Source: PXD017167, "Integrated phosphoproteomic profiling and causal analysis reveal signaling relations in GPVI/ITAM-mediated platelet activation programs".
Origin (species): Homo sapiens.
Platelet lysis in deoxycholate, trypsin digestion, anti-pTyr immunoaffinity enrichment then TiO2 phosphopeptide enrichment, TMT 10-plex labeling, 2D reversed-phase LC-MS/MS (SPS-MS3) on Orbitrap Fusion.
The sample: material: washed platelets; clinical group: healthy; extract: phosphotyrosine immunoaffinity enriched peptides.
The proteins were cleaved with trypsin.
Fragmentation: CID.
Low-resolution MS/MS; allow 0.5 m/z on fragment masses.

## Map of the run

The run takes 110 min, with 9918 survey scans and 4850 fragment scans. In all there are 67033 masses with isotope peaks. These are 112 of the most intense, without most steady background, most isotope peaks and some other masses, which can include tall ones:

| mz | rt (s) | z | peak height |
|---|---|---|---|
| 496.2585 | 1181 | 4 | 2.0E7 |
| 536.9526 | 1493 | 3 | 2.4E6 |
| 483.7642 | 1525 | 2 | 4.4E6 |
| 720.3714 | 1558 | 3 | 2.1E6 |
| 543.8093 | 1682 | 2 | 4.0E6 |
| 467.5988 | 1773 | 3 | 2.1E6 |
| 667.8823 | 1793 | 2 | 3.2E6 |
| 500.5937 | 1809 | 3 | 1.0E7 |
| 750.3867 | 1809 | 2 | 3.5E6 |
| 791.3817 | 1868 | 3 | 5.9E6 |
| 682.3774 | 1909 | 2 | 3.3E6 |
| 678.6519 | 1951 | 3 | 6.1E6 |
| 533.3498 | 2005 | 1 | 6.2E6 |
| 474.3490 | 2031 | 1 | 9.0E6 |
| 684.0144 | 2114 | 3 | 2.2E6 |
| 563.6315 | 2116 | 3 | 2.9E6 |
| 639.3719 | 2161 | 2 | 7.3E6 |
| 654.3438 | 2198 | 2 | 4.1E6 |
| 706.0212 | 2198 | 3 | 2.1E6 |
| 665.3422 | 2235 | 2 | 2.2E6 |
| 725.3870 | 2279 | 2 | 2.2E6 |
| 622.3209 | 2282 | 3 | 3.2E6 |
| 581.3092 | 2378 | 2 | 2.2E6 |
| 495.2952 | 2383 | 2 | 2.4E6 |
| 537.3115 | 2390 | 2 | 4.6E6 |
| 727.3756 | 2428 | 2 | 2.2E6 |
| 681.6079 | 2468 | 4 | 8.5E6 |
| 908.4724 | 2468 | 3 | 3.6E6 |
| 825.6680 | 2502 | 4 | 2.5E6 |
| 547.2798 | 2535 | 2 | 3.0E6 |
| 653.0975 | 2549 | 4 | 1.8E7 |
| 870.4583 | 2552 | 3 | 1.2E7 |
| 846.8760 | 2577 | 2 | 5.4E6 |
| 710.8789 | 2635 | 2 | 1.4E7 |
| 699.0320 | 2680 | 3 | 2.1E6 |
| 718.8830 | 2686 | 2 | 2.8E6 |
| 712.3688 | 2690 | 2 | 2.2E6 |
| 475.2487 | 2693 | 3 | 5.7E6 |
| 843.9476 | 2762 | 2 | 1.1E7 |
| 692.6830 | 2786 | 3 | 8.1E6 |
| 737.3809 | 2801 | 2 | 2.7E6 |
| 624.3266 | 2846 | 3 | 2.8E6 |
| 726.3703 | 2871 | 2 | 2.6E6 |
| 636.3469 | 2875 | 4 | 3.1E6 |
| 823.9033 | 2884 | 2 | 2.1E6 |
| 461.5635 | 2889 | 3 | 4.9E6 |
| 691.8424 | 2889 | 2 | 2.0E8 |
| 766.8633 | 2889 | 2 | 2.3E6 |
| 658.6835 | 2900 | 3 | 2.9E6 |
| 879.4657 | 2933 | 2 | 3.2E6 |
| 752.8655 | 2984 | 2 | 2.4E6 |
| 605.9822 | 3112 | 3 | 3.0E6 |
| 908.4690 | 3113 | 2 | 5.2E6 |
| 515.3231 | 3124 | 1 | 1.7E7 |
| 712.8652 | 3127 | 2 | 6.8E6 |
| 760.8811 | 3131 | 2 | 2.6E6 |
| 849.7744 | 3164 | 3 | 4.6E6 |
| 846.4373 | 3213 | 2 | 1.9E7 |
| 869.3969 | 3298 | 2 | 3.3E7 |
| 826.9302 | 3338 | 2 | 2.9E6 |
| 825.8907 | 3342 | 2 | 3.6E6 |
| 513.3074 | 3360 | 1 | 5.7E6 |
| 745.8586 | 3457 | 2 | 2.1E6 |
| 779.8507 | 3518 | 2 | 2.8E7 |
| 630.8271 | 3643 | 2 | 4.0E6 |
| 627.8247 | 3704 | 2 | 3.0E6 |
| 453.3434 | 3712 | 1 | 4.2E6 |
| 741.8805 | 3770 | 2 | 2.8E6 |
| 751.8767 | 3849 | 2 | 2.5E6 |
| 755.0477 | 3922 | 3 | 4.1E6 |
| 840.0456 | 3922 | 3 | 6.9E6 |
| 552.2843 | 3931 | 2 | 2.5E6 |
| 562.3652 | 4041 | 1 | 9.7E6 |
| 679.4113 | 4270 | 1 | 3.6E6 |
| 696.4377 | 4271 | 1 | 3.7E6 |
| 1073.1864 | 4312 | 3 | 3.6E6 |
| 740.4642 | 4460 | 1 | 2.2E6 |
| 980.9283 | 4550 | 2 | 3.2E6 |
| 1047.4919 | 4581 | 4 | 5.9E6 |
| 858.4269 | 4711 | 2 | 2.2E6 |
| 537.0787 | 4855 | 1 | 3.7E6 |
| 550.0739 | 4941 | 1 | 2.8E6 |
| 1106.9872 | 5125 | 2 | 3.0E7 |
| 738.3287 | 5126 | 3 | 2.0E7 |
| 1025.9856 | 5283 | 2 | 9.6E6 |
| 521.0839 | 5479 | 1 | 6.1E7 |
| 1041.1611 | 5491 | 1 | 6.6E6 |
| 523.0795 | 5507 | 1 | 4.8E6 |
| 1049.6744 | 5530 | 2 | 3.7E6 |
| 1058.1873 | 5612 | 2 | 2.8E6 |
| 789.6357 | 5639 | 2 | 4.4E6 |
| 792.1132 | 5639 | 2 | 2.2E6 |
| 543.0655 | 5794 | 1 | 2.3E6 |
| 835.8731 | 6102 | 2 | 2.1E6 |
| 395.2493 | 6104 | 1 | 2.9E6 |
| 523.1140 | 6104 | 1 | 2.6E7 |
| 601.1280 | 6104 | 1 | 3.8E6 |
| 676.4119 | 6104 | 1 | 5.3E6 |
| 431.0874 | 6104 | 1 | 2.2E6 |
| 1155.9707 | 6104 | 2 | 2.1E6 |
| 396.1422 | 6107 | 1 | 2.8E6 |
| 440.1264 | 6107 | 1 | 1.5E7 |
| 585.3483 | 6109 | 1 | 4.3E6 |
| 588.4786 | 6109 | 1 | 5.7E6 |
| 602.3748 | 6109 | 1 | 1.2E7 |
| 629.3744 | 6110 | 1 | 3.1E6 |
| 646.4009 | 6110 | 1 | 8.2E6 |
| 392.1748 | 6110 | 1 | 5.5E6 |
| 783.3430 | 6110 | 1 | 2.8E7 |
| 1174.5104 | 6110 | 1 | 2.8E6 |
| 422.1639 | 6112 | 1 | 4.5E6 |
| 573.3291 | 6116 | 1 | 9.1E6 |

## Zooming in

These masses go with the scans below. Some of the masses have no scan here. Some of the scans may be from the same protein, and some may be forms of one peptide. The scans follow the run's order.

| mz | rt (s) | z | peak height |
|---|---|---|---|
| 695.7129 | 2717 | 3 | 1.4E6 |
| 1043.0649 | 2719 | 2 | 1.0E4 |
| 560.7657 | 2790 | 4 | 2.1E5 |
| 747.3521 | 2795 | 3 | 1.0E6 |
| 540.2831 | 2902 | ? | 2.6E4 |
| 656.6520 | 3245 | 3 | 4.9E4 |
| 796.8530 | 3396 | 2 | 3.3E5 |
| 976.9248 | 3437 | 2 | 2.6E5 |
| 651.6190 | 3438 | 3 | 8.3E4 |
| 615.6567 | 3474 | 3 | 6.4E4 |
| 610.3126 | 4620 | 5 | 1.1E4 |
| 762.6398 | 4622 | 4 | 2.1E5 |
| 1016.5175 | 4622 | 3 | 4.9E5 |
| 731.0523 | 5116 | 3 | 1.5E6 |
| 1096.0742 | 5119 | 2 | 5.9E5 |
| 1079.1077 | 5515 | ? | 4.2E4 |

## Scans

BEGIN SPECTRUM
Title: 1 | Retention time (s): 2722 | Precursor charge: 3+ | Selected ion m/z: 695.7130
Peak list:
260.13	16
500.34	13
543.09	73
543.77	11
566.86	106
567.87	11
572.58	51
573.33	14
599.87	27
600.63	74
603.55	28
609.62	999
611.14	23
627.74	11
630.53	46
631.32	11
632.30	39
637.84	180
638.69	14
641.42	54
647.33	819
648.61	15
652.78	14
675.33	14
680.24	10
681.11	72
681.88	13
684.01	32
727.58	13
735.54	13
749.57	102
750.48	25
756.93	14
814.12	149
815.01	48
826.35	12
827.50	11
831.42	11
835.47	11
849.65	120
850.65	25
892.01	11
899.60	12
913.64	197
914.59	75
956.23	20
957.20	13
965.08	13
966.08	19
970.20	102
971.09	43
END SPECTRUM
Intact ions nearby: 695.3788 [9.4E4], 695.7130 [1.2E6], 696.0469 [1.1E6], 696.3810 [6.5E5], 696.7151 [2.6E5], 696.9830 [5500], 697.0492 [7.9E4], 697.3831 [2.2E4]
ID: (tmt)-TLEEEAK(tmt)THEAQIQ (99%)
Ions assigned:
b(11)+++: 566.86
b(12)+++: 609.62
b(7)++: 630.53
b(13)+++: 647.33
b(8)++: 681.11
b(9)++: 749.57
b(10)++: 814.12
b(11)++: 849.65
b(12)++: 913.64
b(13)++: 970.20

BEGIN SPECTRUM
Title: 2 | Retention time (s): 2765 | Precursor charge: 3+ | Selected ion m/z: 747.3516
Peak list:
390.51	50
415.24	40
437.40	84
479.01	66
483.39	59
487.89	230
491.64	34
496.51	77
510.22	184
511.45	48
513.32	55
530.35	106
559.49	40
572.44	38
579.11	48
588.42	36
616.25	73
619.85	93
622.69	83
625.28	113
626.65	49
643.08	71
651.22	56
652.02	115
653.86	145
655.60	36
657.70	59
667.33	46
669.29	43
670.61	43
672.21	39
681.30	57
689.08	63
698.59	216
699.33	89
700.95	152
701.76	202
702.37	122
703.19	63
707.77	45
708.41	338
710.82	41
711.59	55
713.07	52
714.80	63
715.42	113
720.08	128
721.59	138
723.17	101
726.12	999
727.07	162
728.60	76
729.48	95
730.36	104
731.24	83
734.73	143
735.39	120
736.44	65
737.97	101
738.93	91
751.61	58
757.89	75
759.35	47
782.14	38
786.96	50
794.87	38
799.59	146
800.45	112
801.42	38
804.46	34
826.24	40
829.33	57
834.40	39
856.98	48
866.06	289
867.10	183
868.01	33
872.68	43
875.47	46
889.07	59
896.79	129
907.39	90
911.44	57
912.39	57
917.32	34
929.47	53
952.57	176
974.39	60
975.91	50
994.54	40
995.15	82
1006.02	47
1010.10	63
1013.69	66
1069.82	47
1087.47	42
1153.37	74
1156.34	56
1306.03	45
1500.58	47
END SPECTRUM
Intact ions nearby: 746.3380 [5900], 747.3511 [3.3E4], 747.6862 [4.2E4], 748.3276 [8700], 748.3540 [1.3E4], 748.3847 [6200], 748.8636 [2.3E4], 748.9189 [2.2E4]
ID: (tmt)-HEM(ox)PPHIY(ph)AITDTAYR (95%)
Ions assigned:
b(6)++: 487.89
y(4): 510.22
b(9)++: 701.76
y(11)++: 702.37
y(6)-H2O: 708.41
y(6): 726.12
y(6) M+1: 727.07
b(10)++: 757.89
y(13)++ or b(11)-H2O++: 799.59
b(12)++: 866.06
b(13)-H2O++: 907.39
b(6): 974.39
b(7): 1087.47
y(9): 1153.37
y(12): 1500.58

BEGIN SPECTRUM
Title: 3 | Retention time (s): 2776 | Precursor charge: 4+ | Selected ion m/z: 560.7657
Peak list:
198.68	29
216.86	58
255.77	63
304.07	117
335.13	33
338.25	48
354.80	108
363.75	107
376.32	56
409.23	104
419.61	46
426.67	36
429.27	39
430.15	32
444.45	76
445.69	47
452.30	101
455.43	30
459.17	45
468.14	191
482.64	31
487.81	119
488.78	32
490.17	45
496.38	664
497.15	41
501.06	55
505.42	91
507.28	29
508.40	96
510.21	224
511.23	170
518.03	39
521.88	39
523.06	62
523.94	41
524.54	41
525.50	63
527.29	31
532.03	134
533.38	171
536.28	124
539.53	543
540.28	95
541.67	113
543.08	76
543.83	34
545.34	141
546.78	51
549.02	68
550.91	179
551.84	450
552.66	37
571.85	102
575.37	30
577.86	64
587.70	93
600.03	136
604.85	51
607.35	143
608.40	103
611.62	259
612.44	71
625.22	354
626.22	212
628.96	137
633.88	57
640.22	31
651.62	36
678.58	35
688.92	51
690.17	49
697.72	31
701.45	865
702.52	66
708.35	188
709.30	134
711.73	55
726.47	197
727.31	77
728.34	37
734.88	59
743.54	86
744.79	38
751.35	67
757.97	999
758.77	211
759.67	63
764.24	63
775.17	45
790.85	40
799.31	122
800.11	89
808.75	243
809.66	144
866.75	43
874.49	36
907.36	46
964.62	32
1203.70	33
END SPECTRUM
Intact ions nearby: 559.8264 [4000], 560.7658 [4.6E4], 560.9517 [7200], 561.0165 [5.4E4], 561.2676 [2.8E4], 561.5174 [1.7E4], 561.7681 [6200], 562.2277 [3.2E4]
Same neutral mass as scan 2, at another charge and at about the same time. Shared peaks include scan 2's b(6)++, b(9)++, b(10)++, y(4) and y(6).
ID: (tmt)-HEM(ox)PPHIY(ph)AITDTAYR (98%)
Ions assigned:
y(2): 338.25
y(6)++: 363.75
y(3): 409.23
b(9)+++ or a(2): 468.14
b(6)++: 487.81
b(2): 496.38
y(4): 510.21
y(13)+++ or b(11)-H2O+++: 533.38
b(11)+++: 539.53
y(5)-H2O: 607.35
b(13)+++: 611.62
y(5): 625.22
y(10)++: 633.88
b(9)++: 701.45
y(6)-H2O: 708.35
y(6): 726.47
y(6) M+1: 727.31
b(10)++: 757.97
y(13)++ or b(11)-H2O++: 799.31
b(11)++: 808.75

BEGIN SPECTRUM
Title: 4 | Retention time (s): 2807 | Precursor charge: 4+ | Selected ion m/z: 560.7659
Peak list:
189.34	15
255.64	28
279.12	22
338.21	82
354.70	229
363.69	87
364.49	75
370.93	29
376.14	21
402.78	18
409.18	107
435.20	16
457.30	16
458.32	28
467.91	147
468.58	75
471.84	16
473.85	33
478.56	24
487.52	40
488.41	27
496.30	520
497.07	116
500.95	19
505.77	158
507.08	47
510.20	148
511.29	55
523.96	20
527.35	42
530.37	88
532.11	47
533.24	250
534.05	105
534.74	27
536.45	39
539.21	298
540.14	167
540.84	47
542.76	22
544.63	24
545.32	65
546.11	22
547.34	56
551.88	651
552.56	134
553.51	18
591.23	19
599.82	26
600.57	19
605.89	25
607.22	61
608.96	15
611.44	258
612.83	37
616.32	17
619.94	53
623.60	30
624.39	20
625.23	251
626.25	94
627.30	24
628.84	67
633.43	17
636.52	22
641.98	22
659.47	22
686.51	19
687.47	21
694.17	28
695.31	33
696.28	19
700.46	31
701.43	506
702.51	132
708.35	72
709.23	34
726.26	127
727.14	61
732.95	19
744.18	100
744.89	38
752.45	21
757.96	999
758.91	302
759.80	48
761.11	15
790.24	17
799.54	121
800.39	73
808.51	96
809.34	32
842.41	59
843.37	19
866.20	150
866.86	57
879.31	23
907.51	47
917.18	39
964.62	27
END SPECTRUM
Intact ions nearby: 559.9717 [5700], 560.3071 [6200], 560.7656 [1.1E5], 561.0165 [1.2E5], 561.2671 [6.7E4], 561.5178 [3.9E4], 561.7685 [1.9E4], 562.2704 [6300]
The same precursor as scan 3. The peaks in common include that scan's b(11)++, b(11)+++, b(13)+++, y(2), y(3), y(4), y(6) and y(6)++.
ID: (tmt)-HEM(ox)PPHIY(ph)AITDTAYR (95%)
Ions assigned:
y(2): 338.21
y(6)++: 363.69
y(3): 409.18
b(9)+++: 467.91
b(2): 496.30
b(10)+++: 505.77
y(4): 510.20
y(4) M+1: 511.29
y(13)+++ or b(11)-H2O+++: 533.24
b(11)+++: 539.21
y(5)-H2O: 607.22
b(13)+++: 611.44
b(9)++: 701.43
y(6): 726.26
y(6) M+1: 727.14
b(10)++: 757.96
y(13)++ or b(11)-H2O++: 799.54
b(11)++: 808.51
b(12)++: 866.20

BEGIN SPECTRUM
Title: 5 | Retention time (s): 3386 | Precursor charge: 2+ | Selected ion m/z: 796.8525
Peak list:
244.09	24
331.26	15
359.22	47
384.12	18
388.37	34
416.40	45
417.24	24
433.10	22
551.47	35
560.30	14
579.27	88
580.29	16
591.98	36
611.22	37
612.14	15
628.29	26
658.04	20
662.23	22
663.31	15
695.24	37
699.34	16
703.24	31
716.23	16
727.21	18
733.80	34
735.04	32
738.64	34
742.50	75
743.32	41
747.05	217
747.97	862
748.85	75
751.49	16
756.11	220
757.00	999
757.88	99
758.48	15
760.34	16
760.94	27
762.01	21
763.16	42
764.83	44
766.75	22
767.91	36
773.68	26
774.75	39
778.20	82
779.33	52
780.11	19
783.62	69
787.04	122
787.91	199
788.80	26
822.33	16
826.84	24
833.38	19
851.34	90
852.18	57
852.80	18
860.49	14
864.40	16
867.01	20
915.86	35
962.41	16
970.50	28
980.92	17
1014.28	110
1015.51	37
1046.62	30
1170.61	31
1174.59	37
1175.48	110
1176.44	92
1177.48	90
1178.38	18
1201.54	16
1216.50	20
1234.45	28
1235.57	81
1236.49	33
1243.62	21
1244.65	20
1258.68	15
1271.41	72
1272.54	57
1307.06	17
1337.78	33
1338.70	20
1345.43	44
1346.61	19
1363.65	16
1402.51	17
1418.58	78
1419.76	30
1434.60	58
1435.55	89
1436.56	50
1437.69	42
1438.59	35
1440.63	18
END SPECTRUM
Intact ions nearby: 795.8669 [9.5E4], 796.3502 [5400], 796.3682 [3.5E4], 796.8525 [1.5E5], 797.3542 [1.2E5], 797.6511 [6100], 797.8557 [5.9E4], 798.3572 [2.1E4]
ID: (tmt)-EGYYGY(ph)TGAFR (95%)
Ions assigned:
b(1): 359.22
a(2): 388.37
b(3): 579.27
b(3) M+1: 580.29
b(4): 742.50
b(4) M+1: 743.32
precursor-H2O++: 787.91
y(7): 851.34
y(7) M+1: 852.18
y(8): 1014.28
y(9): 1177.48
y(9) M+1: 1178.38
y(10)-H2O: 1216.50
y(10): 1234.45
b(9): 1271.41
b(9) M+1: 1272.54
b(10): 1418.58
b(10) M+1: 1419.76

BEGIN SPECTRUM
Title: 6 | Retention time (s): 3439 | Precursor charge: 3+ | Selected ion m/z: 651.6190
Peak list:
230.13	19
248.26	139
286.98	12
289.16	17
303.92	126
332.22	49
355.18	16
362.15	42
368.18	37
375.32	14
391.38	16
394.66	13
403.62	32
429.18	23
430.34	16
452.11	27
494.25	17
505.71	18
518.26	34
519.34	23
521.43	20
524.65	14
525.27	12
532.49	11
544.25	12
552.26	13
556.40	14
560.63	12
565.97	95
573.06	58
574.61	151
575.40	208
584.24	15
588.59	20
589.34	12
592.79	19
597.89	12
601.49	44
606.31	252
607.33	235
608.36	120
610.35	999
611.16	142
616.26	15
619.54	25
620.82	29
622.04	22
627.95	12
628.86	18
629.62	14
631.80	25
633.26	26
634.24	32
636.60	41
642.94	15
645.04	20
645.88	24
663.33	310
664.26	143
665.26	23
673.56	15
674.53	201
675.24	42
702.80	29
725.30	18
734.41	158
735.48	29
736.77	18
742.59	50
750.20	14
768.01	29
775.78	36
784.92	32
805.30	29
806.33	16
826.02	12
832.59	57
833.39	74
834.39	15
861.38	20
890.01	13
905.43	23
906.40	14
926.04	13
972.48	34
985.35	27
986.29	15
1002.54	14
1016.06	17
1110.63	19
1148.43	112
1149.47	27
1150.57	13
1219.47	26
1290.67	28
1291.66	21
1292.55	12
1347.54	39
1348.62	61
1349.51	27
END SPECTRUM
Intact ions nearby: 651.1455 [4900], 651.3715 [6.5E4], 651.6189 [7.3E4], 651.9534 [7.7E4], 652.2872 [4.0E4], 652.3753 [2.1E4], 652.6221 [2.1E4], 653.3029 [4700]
ID: (tmt)-YYEGYY(ph)AAGPGYGGR (45%) / (tmt)-Y(ph)YEGYYAAGPGYGGR (20%) / (tmt)-YYEGY(ph)YAAGPGYGGR (20%) / (tmt)-YY(ph)EGYYAAGPGYGGR (10%)
Positional isomers that this scan does not fully resolve.
Ions assigned for the first candidate:
y(6)++: 303.92
y(7)++: 332.22
y(4): 452.11
y(6): 606.31
b(7)++: 610.35
y(7): 663.33
y(7) M+1: 664.26
b(9)++: 674.53
y(8): 734.41
y(8) M+1: 735.48
y(9): 805.30
y(9) M+1: 806.33
b(13)++: 861.38
b(5): 905.43
b(5) M+1: 906.40
b(6): 1148.43
b(6) M+1: 1149.47
b(7): 1219.47
b(8): 1290.67
b(8) M+1: 1291.66
b(9): 1347.54

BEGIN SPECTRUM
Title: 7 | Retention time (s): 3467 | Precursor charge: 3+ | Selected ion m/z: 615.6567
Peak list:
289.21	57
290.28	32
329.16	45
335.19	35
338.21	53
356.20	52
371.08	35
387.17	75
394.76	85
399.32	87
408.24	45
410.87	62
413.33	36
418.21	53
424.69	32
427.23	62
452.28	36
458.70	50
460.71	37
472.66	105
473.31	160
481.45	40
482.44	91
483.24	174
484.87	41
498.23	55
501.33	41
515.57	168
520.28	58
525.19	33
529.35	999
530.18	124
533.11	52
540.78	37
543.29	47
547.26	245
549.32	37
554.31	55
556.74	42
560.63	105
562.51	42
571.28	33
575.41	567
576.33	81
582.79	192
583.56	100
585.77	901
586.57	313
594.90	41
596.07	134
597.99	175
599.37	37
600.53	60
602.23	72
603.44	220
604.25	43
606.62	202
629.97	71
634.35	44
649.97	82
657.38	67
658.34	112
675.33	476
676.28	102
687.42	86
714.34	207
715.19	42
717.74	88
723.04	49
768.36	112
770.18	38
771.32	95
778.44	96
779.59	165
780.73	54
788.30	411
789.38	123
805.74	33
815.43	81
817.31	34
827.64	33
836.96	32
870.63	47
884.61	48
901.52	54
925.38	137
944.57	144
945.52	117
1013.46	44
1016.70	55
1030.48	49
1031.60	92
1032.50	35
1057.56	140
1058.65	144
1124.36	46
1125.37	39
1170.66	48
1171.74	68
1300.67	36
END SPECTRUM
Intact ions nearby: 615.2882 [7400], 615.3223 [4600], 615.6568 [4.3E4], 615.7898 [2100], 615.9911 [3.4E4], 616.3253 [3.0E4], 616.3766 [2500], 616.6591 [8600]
ID: (tmt)-LQDTQELLQEENR (99%)
Ions assigned:
y(2): 289.21
y(6)++: 394.76
y(3): 418.21
b(6)++: 472.66
b(7)++: 529.35
y(4): 547.26
b(8)++: 585.77
b(9)++: 649.97
y(5)-NH3: 658.34
y(5): 675.33
y(5) M+1: 676.28
b(4): 687.42
b(10)++: 714.34
y(6): 788.30
y(6) M+1: 789.38
b(5): 815.43
y(7): 901.52
b(6): 944.57
y(8): 1030.48
b(7): 1057.56
b(8): 1170.66

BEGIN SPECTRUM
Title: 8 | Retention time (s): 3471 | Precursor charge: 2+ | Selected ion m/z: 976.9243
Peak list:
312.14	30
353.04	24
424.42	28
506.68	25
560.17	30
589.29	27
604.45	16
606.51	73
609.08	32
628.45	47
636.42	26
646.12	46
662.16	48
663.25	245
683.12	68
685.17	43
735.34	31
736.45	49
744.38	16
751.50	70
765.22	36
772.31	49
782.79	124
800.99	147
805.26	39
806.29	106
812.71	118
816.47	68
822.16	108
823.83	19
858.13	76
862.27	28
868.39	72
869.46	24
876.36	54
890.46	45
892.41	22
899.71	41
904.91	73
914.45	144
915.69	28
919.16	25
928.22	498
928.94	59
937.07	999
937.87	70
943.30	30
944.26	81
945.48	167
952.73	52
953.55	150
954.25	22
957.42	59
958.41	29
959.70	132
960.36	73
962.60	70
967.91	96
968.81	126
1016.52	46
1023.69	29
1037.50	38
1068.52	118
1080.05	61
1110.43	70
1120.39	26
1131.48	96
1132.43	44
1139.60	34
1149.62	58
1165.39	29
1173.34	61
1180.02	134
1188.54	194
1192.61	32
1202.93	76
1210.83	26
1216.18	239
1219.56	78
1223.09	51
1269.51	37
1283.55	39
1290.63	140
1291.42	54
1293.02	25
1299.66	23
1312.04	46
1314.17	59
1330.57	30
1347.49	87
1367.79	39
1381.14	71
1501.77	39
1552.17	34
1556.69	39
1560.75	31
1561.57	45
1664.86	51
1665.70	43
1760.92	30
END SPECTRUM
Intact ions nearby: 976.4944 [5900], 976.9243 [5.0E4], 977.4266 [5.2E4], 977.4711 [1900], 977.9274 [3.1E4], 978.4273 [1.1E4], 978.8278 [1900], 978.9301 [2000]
ID: (tmt)-YY(ph)EGYYAAGPGYGGR (90%) / (tmt)-Y(ph)YEGYYAAGPGYGGR (10%)
Positional isomers that this scan does not fully resolve.
Ions assigned for the first candidate:
y(6)-NH3: 589.29
b(2): 636.42
y(7): 663.25
b(3): 765.22
b(4): 822.16
a(5): 957.42
precursor-H2O++: 967.91
a(6): 1120.39
y(11): 1131.48
y(11) M+1: 1132.43
y(12): 1188.54
b(7): 1219.56
b(8): 1290.63
y(13)-H2O: 1299.66
b(9): 1347.49
b(11): 1501.77
b(12): 1664.86
b(12) M+1: 1665.70

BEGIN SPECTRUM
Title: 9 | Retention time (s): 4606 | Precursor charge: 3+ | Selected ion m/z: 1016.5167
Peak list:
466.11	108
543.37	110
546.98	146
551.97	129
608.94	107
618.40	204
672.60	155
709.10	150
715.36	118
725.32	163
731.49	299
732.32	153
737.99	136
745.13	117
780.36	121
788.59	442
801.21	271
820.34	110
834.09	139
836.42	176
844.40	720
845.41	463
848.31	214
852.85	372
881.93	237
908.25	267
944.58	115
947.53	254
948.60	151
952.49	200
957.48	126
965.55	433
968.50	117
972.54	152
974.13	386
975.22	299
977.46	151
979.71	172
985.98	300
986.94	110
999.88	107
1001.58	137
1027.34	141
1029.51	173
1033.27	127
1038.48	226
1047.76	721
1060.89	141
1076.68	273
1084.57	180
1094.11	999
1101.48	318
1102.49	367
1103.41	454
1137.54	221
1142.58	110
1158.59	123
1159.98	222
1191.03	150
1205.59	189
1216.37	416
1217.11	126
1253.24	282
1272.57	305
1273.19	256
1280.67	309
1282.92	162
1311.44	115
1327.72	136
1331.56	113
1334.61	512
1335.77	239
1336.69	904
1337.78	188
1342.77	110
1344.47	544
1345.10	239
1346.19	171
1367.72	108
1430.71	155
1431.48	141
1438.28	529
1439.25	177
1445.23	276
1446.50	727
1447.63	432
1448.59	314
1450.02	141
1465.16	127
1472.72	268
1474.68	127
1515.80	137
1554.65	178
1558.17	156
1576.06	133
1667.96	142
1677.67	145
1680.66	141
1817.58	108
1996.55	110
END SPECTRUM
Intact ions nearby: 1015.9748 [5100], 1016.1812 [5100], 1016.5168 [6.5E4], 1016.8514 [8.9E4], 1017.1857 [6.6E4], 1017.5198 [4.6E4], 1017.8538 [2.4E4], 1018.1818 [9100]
ID: (tmt)-MQQNIQELEEQLEEEESARQK(tmt) (99%)
Ions assigned:
y(4): 731.49
y(4) M+1: 732.32
y(11)++: 788.59
b(5): 844.40
b(5) M+1: 845.41
y(12)++: 852.85
y(6): 947.53
y(6) M+1: 948.60
b(6): 972.54
y(14)++: 974.13
b(14)-H2O++: 977.46
y(15)++: 1038.48
y(7): 1076.68
b(7): 1101.48
y(16)++: 1102.49
y(8): 1205.59
y(18)++: 1216.37
b(19)++: 1272.57
b(20)-H2O++: 1327.72
y(9): 1334.61
y(9) M+1: 1335.77
b(20)++: 1336.69
y(20)++: 1344.47
y(10)-NH3: 1430.71
b(10): 1472.72

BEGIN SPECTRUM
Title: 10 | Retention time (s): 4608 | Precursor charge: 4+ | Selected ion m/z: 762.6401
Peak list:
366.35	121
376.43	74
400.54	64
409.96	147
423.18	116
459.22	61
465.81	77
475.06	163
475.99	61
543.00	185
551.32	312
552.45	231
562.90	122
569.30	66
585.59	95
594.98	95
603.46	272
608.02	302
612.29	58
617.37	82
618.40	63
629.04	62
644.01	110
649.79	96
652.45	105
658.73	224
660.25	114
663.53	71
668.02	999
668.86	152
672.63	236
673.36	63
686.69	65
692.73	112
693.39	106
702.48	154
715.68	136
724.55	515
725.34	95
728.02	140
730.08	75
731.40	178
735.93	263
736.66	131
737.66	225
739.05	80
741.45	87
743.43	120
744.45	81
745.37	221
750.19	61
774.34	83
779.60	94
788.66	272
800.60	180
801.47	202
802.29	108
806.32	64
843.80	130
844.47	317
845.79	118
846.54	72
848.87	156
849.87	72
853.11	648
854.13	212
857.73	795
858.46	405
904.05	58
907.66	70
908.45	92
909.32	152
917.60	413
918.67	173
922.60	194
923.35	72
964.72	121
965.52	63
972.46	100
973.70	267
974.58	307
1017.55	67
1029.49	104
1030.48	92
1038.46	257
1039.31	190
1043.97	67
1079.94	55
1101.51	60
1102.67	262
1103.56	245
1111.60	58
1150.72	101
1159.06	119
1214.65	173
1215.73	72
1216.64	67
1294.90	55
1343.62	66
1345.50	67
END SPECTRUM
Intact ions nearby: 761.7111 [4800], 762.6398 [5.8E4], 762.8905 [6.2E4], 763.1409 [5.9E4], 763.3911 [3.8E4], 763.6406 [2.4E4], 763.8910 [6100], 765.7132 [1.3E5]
Same neutral mass as scan 9, in a different charge state and at about the same time. Recurring here: scan 9's b(5), b(6), b(7), y(11)++, y(12)++, y(15)++ and y(16)++.
ID: (tmt)-MQQNIQELEEQLEEEESARQK(tmt) (99%)
Ions assigned:
y(4)++ or b(4)++: 366.35
y(1): 376.43
y(5)++: 409.96
b(7)++: 551.32
y(8)++: 603.46
b(8)++: 608.02
b(3): 617.37
y(3): 660.25
y(9)++: 668.02
y(10)++: 724.55
b(10)-H2O++: 728.02
y(4) or b(4): 731.40
y(11)++: 788.66
b(5): 844.47
y(12)++: 853.11
b(12)++: 857.73
y(13)++: 917.60
b(6): 972.46
y(15)++: 1038.46
b(7): 1101.51
y(16)++: 1102.67
y(17)++ or b(17)++: 1159.06
b(8): 1214.65
b(8) M+1: 1215.73
b(9): 1343.62

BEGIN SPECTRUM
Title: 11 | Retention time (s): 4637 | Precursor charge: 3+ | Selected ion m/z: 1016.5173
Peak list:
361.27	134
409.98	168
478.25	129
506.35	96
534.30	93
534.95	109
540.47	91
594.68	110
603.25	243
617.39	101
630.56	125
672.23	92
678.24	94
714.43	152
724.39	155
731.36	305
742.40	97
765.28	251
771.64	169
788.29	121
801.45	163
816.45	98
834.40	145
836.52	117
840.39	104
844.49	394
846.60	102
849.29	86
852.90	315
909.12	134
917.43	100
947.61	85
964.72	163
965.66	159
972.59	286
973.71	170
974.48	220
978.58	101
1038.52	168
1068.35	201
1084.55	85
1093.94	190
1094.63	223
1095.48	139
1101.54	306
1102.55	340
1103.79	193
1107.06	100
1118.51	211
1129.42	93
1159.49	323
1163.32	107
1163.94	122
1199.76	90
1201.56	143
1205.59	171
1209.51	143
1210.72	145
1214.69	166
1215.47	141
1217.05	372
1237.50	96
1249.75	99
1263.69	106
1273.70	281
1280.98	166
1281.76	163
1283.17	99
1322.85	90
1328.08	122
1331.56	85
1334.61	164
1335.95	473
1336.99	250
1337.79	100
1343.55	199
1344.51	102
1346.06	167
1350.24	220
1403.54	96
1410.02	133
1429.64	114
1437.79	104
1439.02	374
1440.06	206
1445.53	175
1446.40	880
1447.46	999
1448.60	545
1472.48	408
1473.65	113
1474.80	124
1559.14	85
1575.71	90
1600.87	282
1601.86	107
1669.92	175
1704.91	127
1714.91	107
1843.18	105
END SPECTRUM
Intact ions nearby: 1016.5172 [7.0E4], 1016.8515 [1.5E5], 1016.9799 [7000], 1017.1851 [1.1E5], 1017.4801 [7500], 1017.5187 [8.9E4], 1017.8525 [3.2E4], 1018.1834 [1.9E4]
Same neutral mass as scan 10, at another charge and at about the same time. Recurring here: that scan's b(9), y(5)++, y(10)++, y(11)++, y(12)++, y(13)++, y(15)++ and y(16)++.
ID: (tmt)-MQQNIQELEEQLEEEESARQK(tmt) (99%)
Ions assigned:
b(1): 361.27
y(5)++: 409.98
b(3): 617.39
y(4)-NH3 or b(4)-NH3: 714.43
y(10)++: 724.39
y(4) or b(4): 731.36
y(11)++: 788.29
b(5): 844.49
y(12)++: 852.90
y(13)++: 917.43
y(6): 947.61
b(6): 972.59
b(6) M+1: 973.71
y(14)++: 974.48
y(15)++: 1038.52
b(7)-NH3: 1084.55
b(7): 1101.54
y(16)++: 1102.55
y(17)++ or b(17)++: 1159.49
y(8): 1205.59
b(8): 1214.69
b(19)-H2O++: 1263.69
y(9): 1334.61
b(9): 1343.55
b(9) M+1: 1344.51
y(10): 1447.46
y(10) M+1: 1448.60
b(10): 1472.48
b(10) M+1: 1473.65
y(11): 1575.71
b(11): 1600.87
b(11) M+1: 1601.86
y(12): 1704.91

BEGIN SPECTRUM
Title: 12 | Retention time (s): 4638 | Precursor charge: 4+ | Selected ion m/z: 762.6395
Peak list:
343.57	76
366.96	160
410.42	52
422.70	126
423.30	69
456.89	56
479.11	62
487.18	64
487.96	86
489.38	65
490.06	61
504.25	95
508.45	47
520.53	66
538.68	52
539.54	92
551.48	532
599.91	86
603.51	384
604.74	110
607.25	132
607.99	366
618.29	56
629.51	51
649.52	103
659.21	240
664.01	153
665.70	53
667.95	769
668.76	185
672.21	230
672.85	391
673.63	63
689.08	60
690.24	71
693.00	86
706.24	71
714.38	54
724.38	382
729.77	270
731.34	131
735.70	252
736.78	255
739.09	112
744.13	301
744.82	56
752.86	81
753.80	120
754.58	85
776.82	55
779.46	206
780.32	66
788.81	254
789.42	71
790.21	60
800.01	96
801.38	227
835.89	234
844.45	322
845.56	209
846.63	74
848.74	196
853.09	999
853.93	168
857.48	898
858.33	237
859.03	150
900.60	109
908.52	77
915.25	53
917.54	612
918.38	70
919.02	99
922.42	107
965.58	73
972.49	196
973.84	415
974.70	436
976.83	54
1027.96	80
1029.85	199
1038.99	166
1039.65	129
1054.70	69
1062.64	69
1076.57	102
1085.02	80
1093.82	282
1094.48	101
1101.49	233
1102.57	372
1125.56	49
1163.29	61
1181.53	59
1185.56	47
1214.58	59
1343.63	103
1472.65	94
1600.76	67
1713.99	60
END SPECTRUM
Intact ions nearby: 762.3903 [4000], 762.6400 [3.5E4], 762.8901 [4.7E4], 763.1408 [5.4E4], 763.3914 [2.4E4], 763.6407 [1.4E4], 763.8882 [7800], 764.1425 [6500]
Same neutral mass as scan 9, at another charge. The peaks in common include scan 9's b(6), b(7), b(10), y(7), y(11)++, y(12)++, y(14)++ and y(16)++.
ID: (tmt)-MQQNIQELEEQLEEEESARQK(tmt) (99%)
Ions assigned:
b(2): 489.38
y(2): 504.25
b(7)++: 551.48
y(8)++: 603.51
b(8)++: 607.99
y(9)++: 667.95
y(15)+++: 693.00
y(10)++: 724.38
b(4) or y(4): 731.34
y(16)+++: 735.70
b(10)++: 736.78
y(11)-H2O++: 779.46
y(11)++: 788.81
y(5)-NH3 or b(11)++: 801.38
b(5): 844.45
b(5) M+1: 845.56
y(12)++: 853.09
b(12)++: 857.48
y(13)-H2O++: 908.52
y(13)++: 917.54
b(13)++: 922.42
b(6): 972.49
y(14)++: 973.84
y(15)++: 1038.99
y(7): 1076.57
b(7): 1101.49
y(16)++: 1102.57
b(18)-H2O++: 1185.56
b(8): 1214.58
b(9): 1343.63
b(10): 1472.65
b(11): 1600.76
b(12): 1713.99

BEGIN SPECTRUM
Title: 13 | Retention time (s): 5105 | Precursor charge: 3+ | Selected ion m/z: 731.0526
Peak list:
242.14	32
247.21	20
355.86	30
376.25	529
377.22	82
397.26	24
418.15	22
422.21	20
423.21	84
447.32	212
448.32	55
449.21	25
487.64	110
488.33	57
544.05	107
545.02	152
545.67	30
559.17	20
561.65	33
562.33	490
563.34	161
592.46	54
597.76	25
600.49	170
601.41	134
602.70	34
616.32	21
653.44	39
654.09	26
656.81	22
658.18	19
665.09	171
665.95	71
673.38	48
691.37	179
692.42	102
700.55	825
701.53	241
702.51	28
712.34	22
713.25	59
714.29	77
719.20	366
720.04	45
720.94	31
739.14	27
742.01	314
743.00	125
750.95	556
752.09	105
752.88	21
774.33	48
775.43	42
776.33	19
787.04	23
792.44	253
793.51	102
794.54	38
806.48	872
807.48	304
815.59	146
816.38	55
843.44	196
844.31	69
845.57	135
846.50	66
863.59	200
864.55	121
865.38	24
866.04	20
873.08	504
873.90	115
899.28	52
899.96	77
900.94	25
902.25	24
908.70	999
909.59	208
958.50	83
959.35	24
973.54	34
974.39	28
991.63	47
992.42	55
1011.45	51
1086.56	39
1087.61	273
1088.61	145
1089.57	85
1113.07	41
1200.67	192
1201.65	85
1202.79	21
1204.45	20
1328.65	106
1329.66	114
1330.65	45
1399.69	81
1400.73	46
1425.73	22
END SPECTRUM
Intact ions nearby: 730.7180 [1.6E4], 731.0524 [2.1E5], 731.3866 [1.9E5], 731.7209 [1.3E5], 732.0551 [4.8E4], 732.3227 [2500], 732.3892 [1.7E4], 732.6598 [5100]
ID: (tmt)-LEELEDELQATEDAK(tmt) (99%)
Ions assigned:
y(1): 376.25
y(1) M+1: 377.22
y(2): 447.32
y(2) M+1: 448.32
y(3): 562.33
y(3) M+1: 563.34
b(9)++: 665.09
y(4)-H2O: 673.38
y(4): 691.37
y(4) M+1: 692.42
b(10)++: 700.55
b(11)-H2O++: 742.01
b(11)++: 750.95
y(5): 792.44
y(5) M+1: 793.51
b(12)-H2O++: 806.48
b(12)++: 815.59
b(5): 843.44
b(5) M+1: 844.31
y(6): 863.59
y(6) M+1: 864.55
b(13)++: 873.08
b(14)++: 908.70
b(6): 958.50
b(6) M+1: 959.35
y(7)-H2O: 973.54
y(7): 991.63
y(8)-H2O: 1086.56
b(7) or y(8)-NH3: 1087.61
b(8): 1200.67
b(8) M+1: 1201.65
b(9): 1328.65
b(10): 1399.69
b(10) M+1: 1400.73

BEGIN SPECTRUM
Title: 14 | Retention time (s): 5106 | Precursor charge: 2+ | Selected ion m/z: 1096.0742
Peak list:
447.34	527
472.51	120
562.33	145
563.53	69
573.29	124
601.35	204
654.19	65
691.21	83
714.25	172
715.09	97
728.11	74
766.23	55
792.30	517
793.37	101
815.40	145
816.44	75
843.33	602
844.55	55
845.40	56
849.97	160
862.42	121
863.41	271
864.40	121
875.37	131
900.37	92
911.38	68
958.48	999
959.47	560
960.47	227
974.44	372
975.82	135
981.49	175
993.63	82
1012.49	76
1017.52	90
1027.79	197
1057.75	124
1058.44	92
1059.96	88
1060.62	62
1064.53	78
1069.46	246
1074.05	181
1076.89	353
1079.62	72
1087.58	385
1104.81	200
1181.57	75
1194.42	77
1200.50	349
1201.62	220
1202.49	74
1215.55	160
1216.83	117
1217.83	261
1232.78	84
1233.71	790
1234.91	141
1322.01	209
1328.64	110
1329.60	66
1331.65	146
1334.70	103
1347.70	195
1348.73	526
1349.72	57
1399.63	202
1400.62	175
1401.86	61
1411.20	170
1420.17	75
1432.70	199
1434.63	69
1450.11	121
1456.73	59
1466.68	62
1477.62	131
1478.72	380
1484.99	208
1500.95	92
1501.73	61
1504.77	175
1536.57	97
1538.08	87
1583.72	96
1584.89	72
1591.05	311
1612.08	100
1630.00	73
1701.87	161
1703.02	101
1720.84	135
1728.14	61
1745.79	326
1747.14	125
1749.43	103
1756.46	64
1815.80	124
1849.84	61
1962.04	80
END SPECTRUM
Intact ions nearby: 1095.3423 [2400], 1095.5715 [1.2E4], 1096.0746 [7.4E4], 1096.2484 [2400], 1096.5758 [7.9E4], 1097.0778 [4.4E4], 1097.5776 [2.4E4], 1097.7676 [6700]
The same neutral mass as scan 13, at another charge and at about the same time. Recurring here: that scan's b(8), b(9), b(10), y(2), y(3), y(4), y(5) and y(6).
ID: (tmt)-LEELEDELQATEDAK(tmt) (99%)
Ions assigned:
y(2): 447.34
b(2): 472.51
y(3): 562.33
y(3) M+1: 563.53
a(3): 573.29
b(3): 601.35
y(4): 691.21
b(4): 714.25
b(4) M+1: 715.09
y(5): 792.30
y(5) M+1: 793.37
a(5): 815.40
b(5): 843.33
y(6)-H2O: 845.40
y(6): 863.41
y(6) M+1: 864.40
b(6): 958.48
b(6) M+1: 959.47
b(7)-H2O: 1069.46
y(8): 1104.81
b(8): 1200.50
b(8) M+1: 1201.62
y(9)-H2O: 1215.55
y(9): 1233.71
b(9): 1328.64
b(9) M+1: 1329.60
y(10)-NH3: 1331.65
y(10): 1348.73
y(10) M+1: 1349.72
b(10): 1399.63
b(10) M+1: 1400.62
y(11): 1477.62
b(11): 1500.95
y(12): 1591.05
b(12): 1630.00
y(13)-H2O: 1701.87
y(13)-H2O M+1: 1703.02
b(14): 1815.80

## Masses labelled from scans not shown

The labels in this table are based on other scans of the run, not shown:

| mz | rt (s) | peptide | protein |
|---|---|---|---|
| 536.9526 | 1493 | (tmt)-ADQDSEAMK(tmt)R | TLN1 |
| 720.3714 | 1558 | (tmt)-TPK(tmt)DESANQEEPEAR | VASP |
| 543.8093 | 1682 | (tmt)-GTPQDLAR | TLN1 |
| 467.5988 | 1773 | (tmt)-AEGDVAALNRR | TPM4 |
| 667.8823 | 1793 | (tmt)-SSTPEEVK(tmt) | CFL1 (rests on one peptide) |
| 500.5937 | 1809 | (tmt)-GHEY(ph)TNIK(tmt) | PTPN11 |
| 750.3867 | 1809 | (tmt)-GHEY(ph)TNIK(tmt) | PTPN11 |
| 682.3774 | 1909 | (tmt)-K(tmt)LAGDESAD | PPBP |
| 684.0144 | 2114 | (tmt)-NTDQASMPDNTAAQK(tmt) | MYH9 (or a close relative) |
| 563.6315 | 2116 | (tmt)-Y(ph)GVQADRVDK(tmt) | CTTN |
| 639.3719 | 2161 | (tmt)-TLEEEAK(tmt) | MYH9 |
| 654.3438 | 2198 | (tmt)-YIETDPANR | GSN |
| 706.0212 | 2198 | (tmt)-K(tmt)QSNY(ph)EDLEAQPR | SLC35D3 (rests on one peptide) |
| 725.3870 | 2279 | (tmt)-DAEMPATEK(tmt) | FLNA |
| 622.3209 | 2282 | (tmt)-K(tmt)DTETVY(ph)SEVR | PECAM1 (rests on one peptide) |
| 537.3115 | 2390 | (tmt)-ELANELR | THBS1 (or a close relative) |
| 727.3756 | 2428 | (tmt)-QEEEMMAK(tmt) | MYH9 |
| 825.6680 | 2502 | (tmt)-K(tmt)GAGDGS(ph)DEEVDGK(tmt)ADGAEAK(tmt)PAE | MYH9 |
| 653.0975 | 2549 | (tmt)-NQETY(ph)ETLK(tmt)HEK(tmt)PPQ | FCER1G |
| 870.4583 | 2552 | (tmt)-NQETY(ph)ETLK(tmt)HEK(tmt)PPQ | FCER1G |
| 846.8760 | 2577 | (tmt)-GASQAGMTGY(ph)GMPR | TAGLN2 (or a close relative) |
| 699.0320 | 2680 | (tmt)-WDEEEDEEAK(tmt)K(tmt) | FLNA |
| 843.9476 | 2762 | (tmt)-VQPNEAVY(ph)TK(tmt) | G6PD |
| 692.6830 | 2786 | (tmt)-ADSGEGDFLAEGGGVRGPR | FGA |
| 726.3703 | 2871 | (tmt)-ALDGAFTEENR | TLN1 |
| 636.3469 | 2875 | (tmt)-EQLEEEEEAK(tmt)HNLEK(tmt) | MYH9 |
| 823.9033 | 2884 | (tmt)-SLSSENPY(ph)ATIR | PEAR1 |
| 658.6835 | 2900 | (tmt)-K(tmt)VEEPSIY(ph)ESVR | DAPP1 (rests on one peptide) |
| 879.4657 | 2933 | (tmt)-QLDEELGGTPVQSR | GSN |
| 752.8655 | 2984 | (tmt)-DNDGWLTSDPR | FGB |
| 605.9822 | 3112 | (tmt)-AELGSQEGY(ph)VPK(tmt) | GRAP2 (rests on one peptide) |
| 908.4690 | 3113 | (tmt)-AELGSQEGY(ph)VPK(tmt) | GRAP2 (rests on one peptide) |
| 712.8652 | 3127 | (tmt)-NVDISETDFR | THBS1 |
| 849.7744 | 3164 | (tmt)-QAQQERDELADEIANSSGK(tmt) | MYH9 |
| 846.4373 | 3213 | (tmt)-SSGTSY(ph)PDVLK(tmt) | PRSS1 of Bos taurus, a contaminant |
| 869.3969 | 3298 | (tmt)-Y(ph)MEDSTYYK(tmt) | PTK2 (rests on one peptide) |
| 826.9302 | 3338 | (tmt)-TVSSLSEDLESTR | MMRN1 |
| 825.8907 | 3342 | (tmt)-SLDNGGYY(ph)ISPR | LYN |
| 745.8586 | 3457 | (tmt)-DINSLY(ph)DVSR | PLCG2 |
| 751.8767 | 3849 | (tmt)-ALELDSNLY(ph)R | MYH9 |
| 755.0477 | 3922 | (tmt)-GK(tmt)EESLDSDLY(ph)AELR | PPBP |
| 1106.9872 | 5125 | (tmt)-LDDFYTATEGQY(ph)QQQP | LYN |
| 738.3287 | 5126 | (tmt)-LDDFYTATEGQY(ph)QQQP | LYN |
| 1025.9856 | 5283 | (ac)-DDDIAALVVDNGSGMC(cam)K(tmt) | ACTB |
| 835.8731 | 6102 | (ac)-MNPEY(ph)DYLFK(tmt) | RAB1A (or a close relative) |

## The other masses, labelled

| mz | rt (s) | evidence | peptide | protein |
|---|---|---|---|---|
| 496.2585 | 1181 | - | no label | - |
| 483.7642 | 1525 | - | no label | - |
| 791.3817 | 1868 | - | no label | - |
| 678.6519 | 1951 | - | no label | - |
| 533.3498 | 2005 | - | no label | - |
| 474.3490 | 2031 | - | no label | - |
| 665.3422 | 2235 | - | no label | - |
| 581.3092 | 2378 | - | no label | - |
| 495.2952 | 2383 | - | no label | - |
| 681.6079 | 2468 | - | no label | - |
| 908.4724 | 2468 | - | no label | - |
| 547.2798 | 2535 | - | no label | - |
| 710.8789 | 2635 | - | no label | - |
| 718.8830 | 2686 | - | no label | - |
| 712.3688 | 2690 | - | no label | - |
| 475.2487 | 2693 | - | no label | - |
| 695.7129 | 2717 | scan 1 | (tmt)-TLEEEAK(tmt)THEAQIQ | MYH9 |
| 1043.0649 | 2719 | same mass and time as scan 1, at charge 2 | (tmt)-TLEEEAK(tmt)THEAQIQ | MYH9 |
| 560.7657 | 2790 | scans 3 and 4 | (tmt)-HEM(ox)PPHIY(ph)AITDTAYR | MYH9 |
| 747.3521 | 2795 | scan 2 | (tmt)-HEM(ox)PPHIY(ph)AITDTAYR | MYH9 |
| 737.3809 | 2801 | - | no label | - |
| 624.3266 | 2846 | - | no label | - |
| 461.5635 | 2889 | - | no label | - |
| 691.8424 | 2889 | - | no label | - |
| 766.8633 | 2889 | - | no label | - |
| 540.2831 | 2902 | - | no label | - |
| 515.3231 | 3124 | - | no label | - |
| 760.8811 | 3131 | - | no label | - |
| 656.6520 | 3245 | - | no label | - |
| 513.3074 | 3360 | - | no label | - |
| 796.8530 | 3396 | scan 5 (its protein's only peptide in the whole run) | (tmt)-EGYYGY(ph)TGAFR | TF (rests on one peptide) |
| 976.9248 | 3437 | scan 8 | (tmt)-YY(ph)EGYYAAGPGYGGR (site uncertain) | LPP |
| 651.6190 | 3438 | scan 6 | (tmt)-YYEGYY(ph)AAGPGYGGR (site uncertain) | LPP |
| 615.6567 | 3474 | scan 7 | (tmt)-LQDTQELLQEENR | MYH9 |
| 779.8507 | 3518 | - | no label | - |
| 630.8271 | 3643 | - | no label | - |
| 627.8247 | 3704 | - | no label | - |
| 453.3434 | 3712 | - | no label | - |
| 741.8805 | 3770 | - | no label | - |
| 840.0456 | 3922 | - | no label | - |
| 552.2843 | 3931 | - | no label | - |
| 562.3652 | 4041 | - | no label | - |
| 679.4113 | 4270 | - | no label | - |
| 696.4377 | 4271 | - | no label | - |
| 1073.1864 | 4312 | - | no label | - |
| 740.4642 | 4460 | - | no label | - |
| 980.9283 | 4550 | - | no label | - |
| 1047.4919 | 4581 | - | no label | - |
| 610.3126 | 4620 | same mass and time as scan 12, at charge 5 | (tmt)-MQQNIQELEEQLEEEESARQK(tmt) | MYH9 |
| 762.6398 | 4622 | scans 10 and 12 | (tmt)-MQQNIQELEEQLEEEESARQK(tmt) | MYH9 |
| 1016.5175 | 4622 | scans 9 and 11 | (tmt)-MQQNIQELEEQLEEEESARQK(tmt) | MYH9 |
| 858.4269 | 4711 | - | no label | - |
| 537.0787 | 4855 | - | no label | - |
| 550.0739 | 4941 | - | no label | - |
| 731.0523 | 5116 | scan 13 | (tmt)-LEELEDELQATEDAK(tmt) | MYH9 (or a close relative) |
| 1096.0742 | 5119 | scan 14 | (tmt)-LEELEDELQATEDAK(tmt) | MYH9 (or a close relative) |
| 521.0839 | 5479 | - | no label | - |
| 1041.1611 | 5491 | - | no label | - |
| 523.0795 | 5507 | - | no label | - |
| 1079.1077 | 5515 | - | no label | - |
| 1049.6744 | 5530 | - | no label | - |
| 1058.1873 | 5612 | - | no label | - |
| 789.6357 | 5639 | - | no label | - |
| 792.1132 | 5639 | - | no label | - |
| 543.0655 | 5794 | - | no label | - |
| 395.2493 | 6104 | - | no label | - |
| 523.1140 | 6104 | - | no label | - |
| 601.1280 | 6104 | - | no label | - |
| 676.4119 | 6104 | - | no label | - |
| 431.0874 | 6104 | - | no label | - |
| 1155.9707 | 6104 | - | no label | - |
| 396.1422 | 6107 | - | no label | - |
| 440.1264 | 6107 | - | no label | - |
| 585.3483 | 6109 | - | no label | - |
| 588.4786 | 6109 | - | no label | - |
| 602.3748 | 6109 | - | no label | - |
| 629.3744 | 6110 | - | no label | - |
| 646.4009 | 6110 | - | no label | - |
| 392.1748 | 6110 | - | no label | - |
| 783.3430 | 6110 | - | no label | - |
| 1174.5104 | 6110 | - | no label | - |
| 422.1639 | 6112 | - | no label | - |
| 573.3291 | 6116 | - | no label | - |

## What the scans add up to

- Scans 1, 2, 3, 4, 7, 9, 10, 11, 12, 13 and 14: 5 peptides of Myosin-9 (MYH9, P35579). These scans cover residues 144-159, 941-961, 1175-1188, 1310-1322 and 1541-1555 of its 1960 residues. 1 of the peptides could also come from a close relative.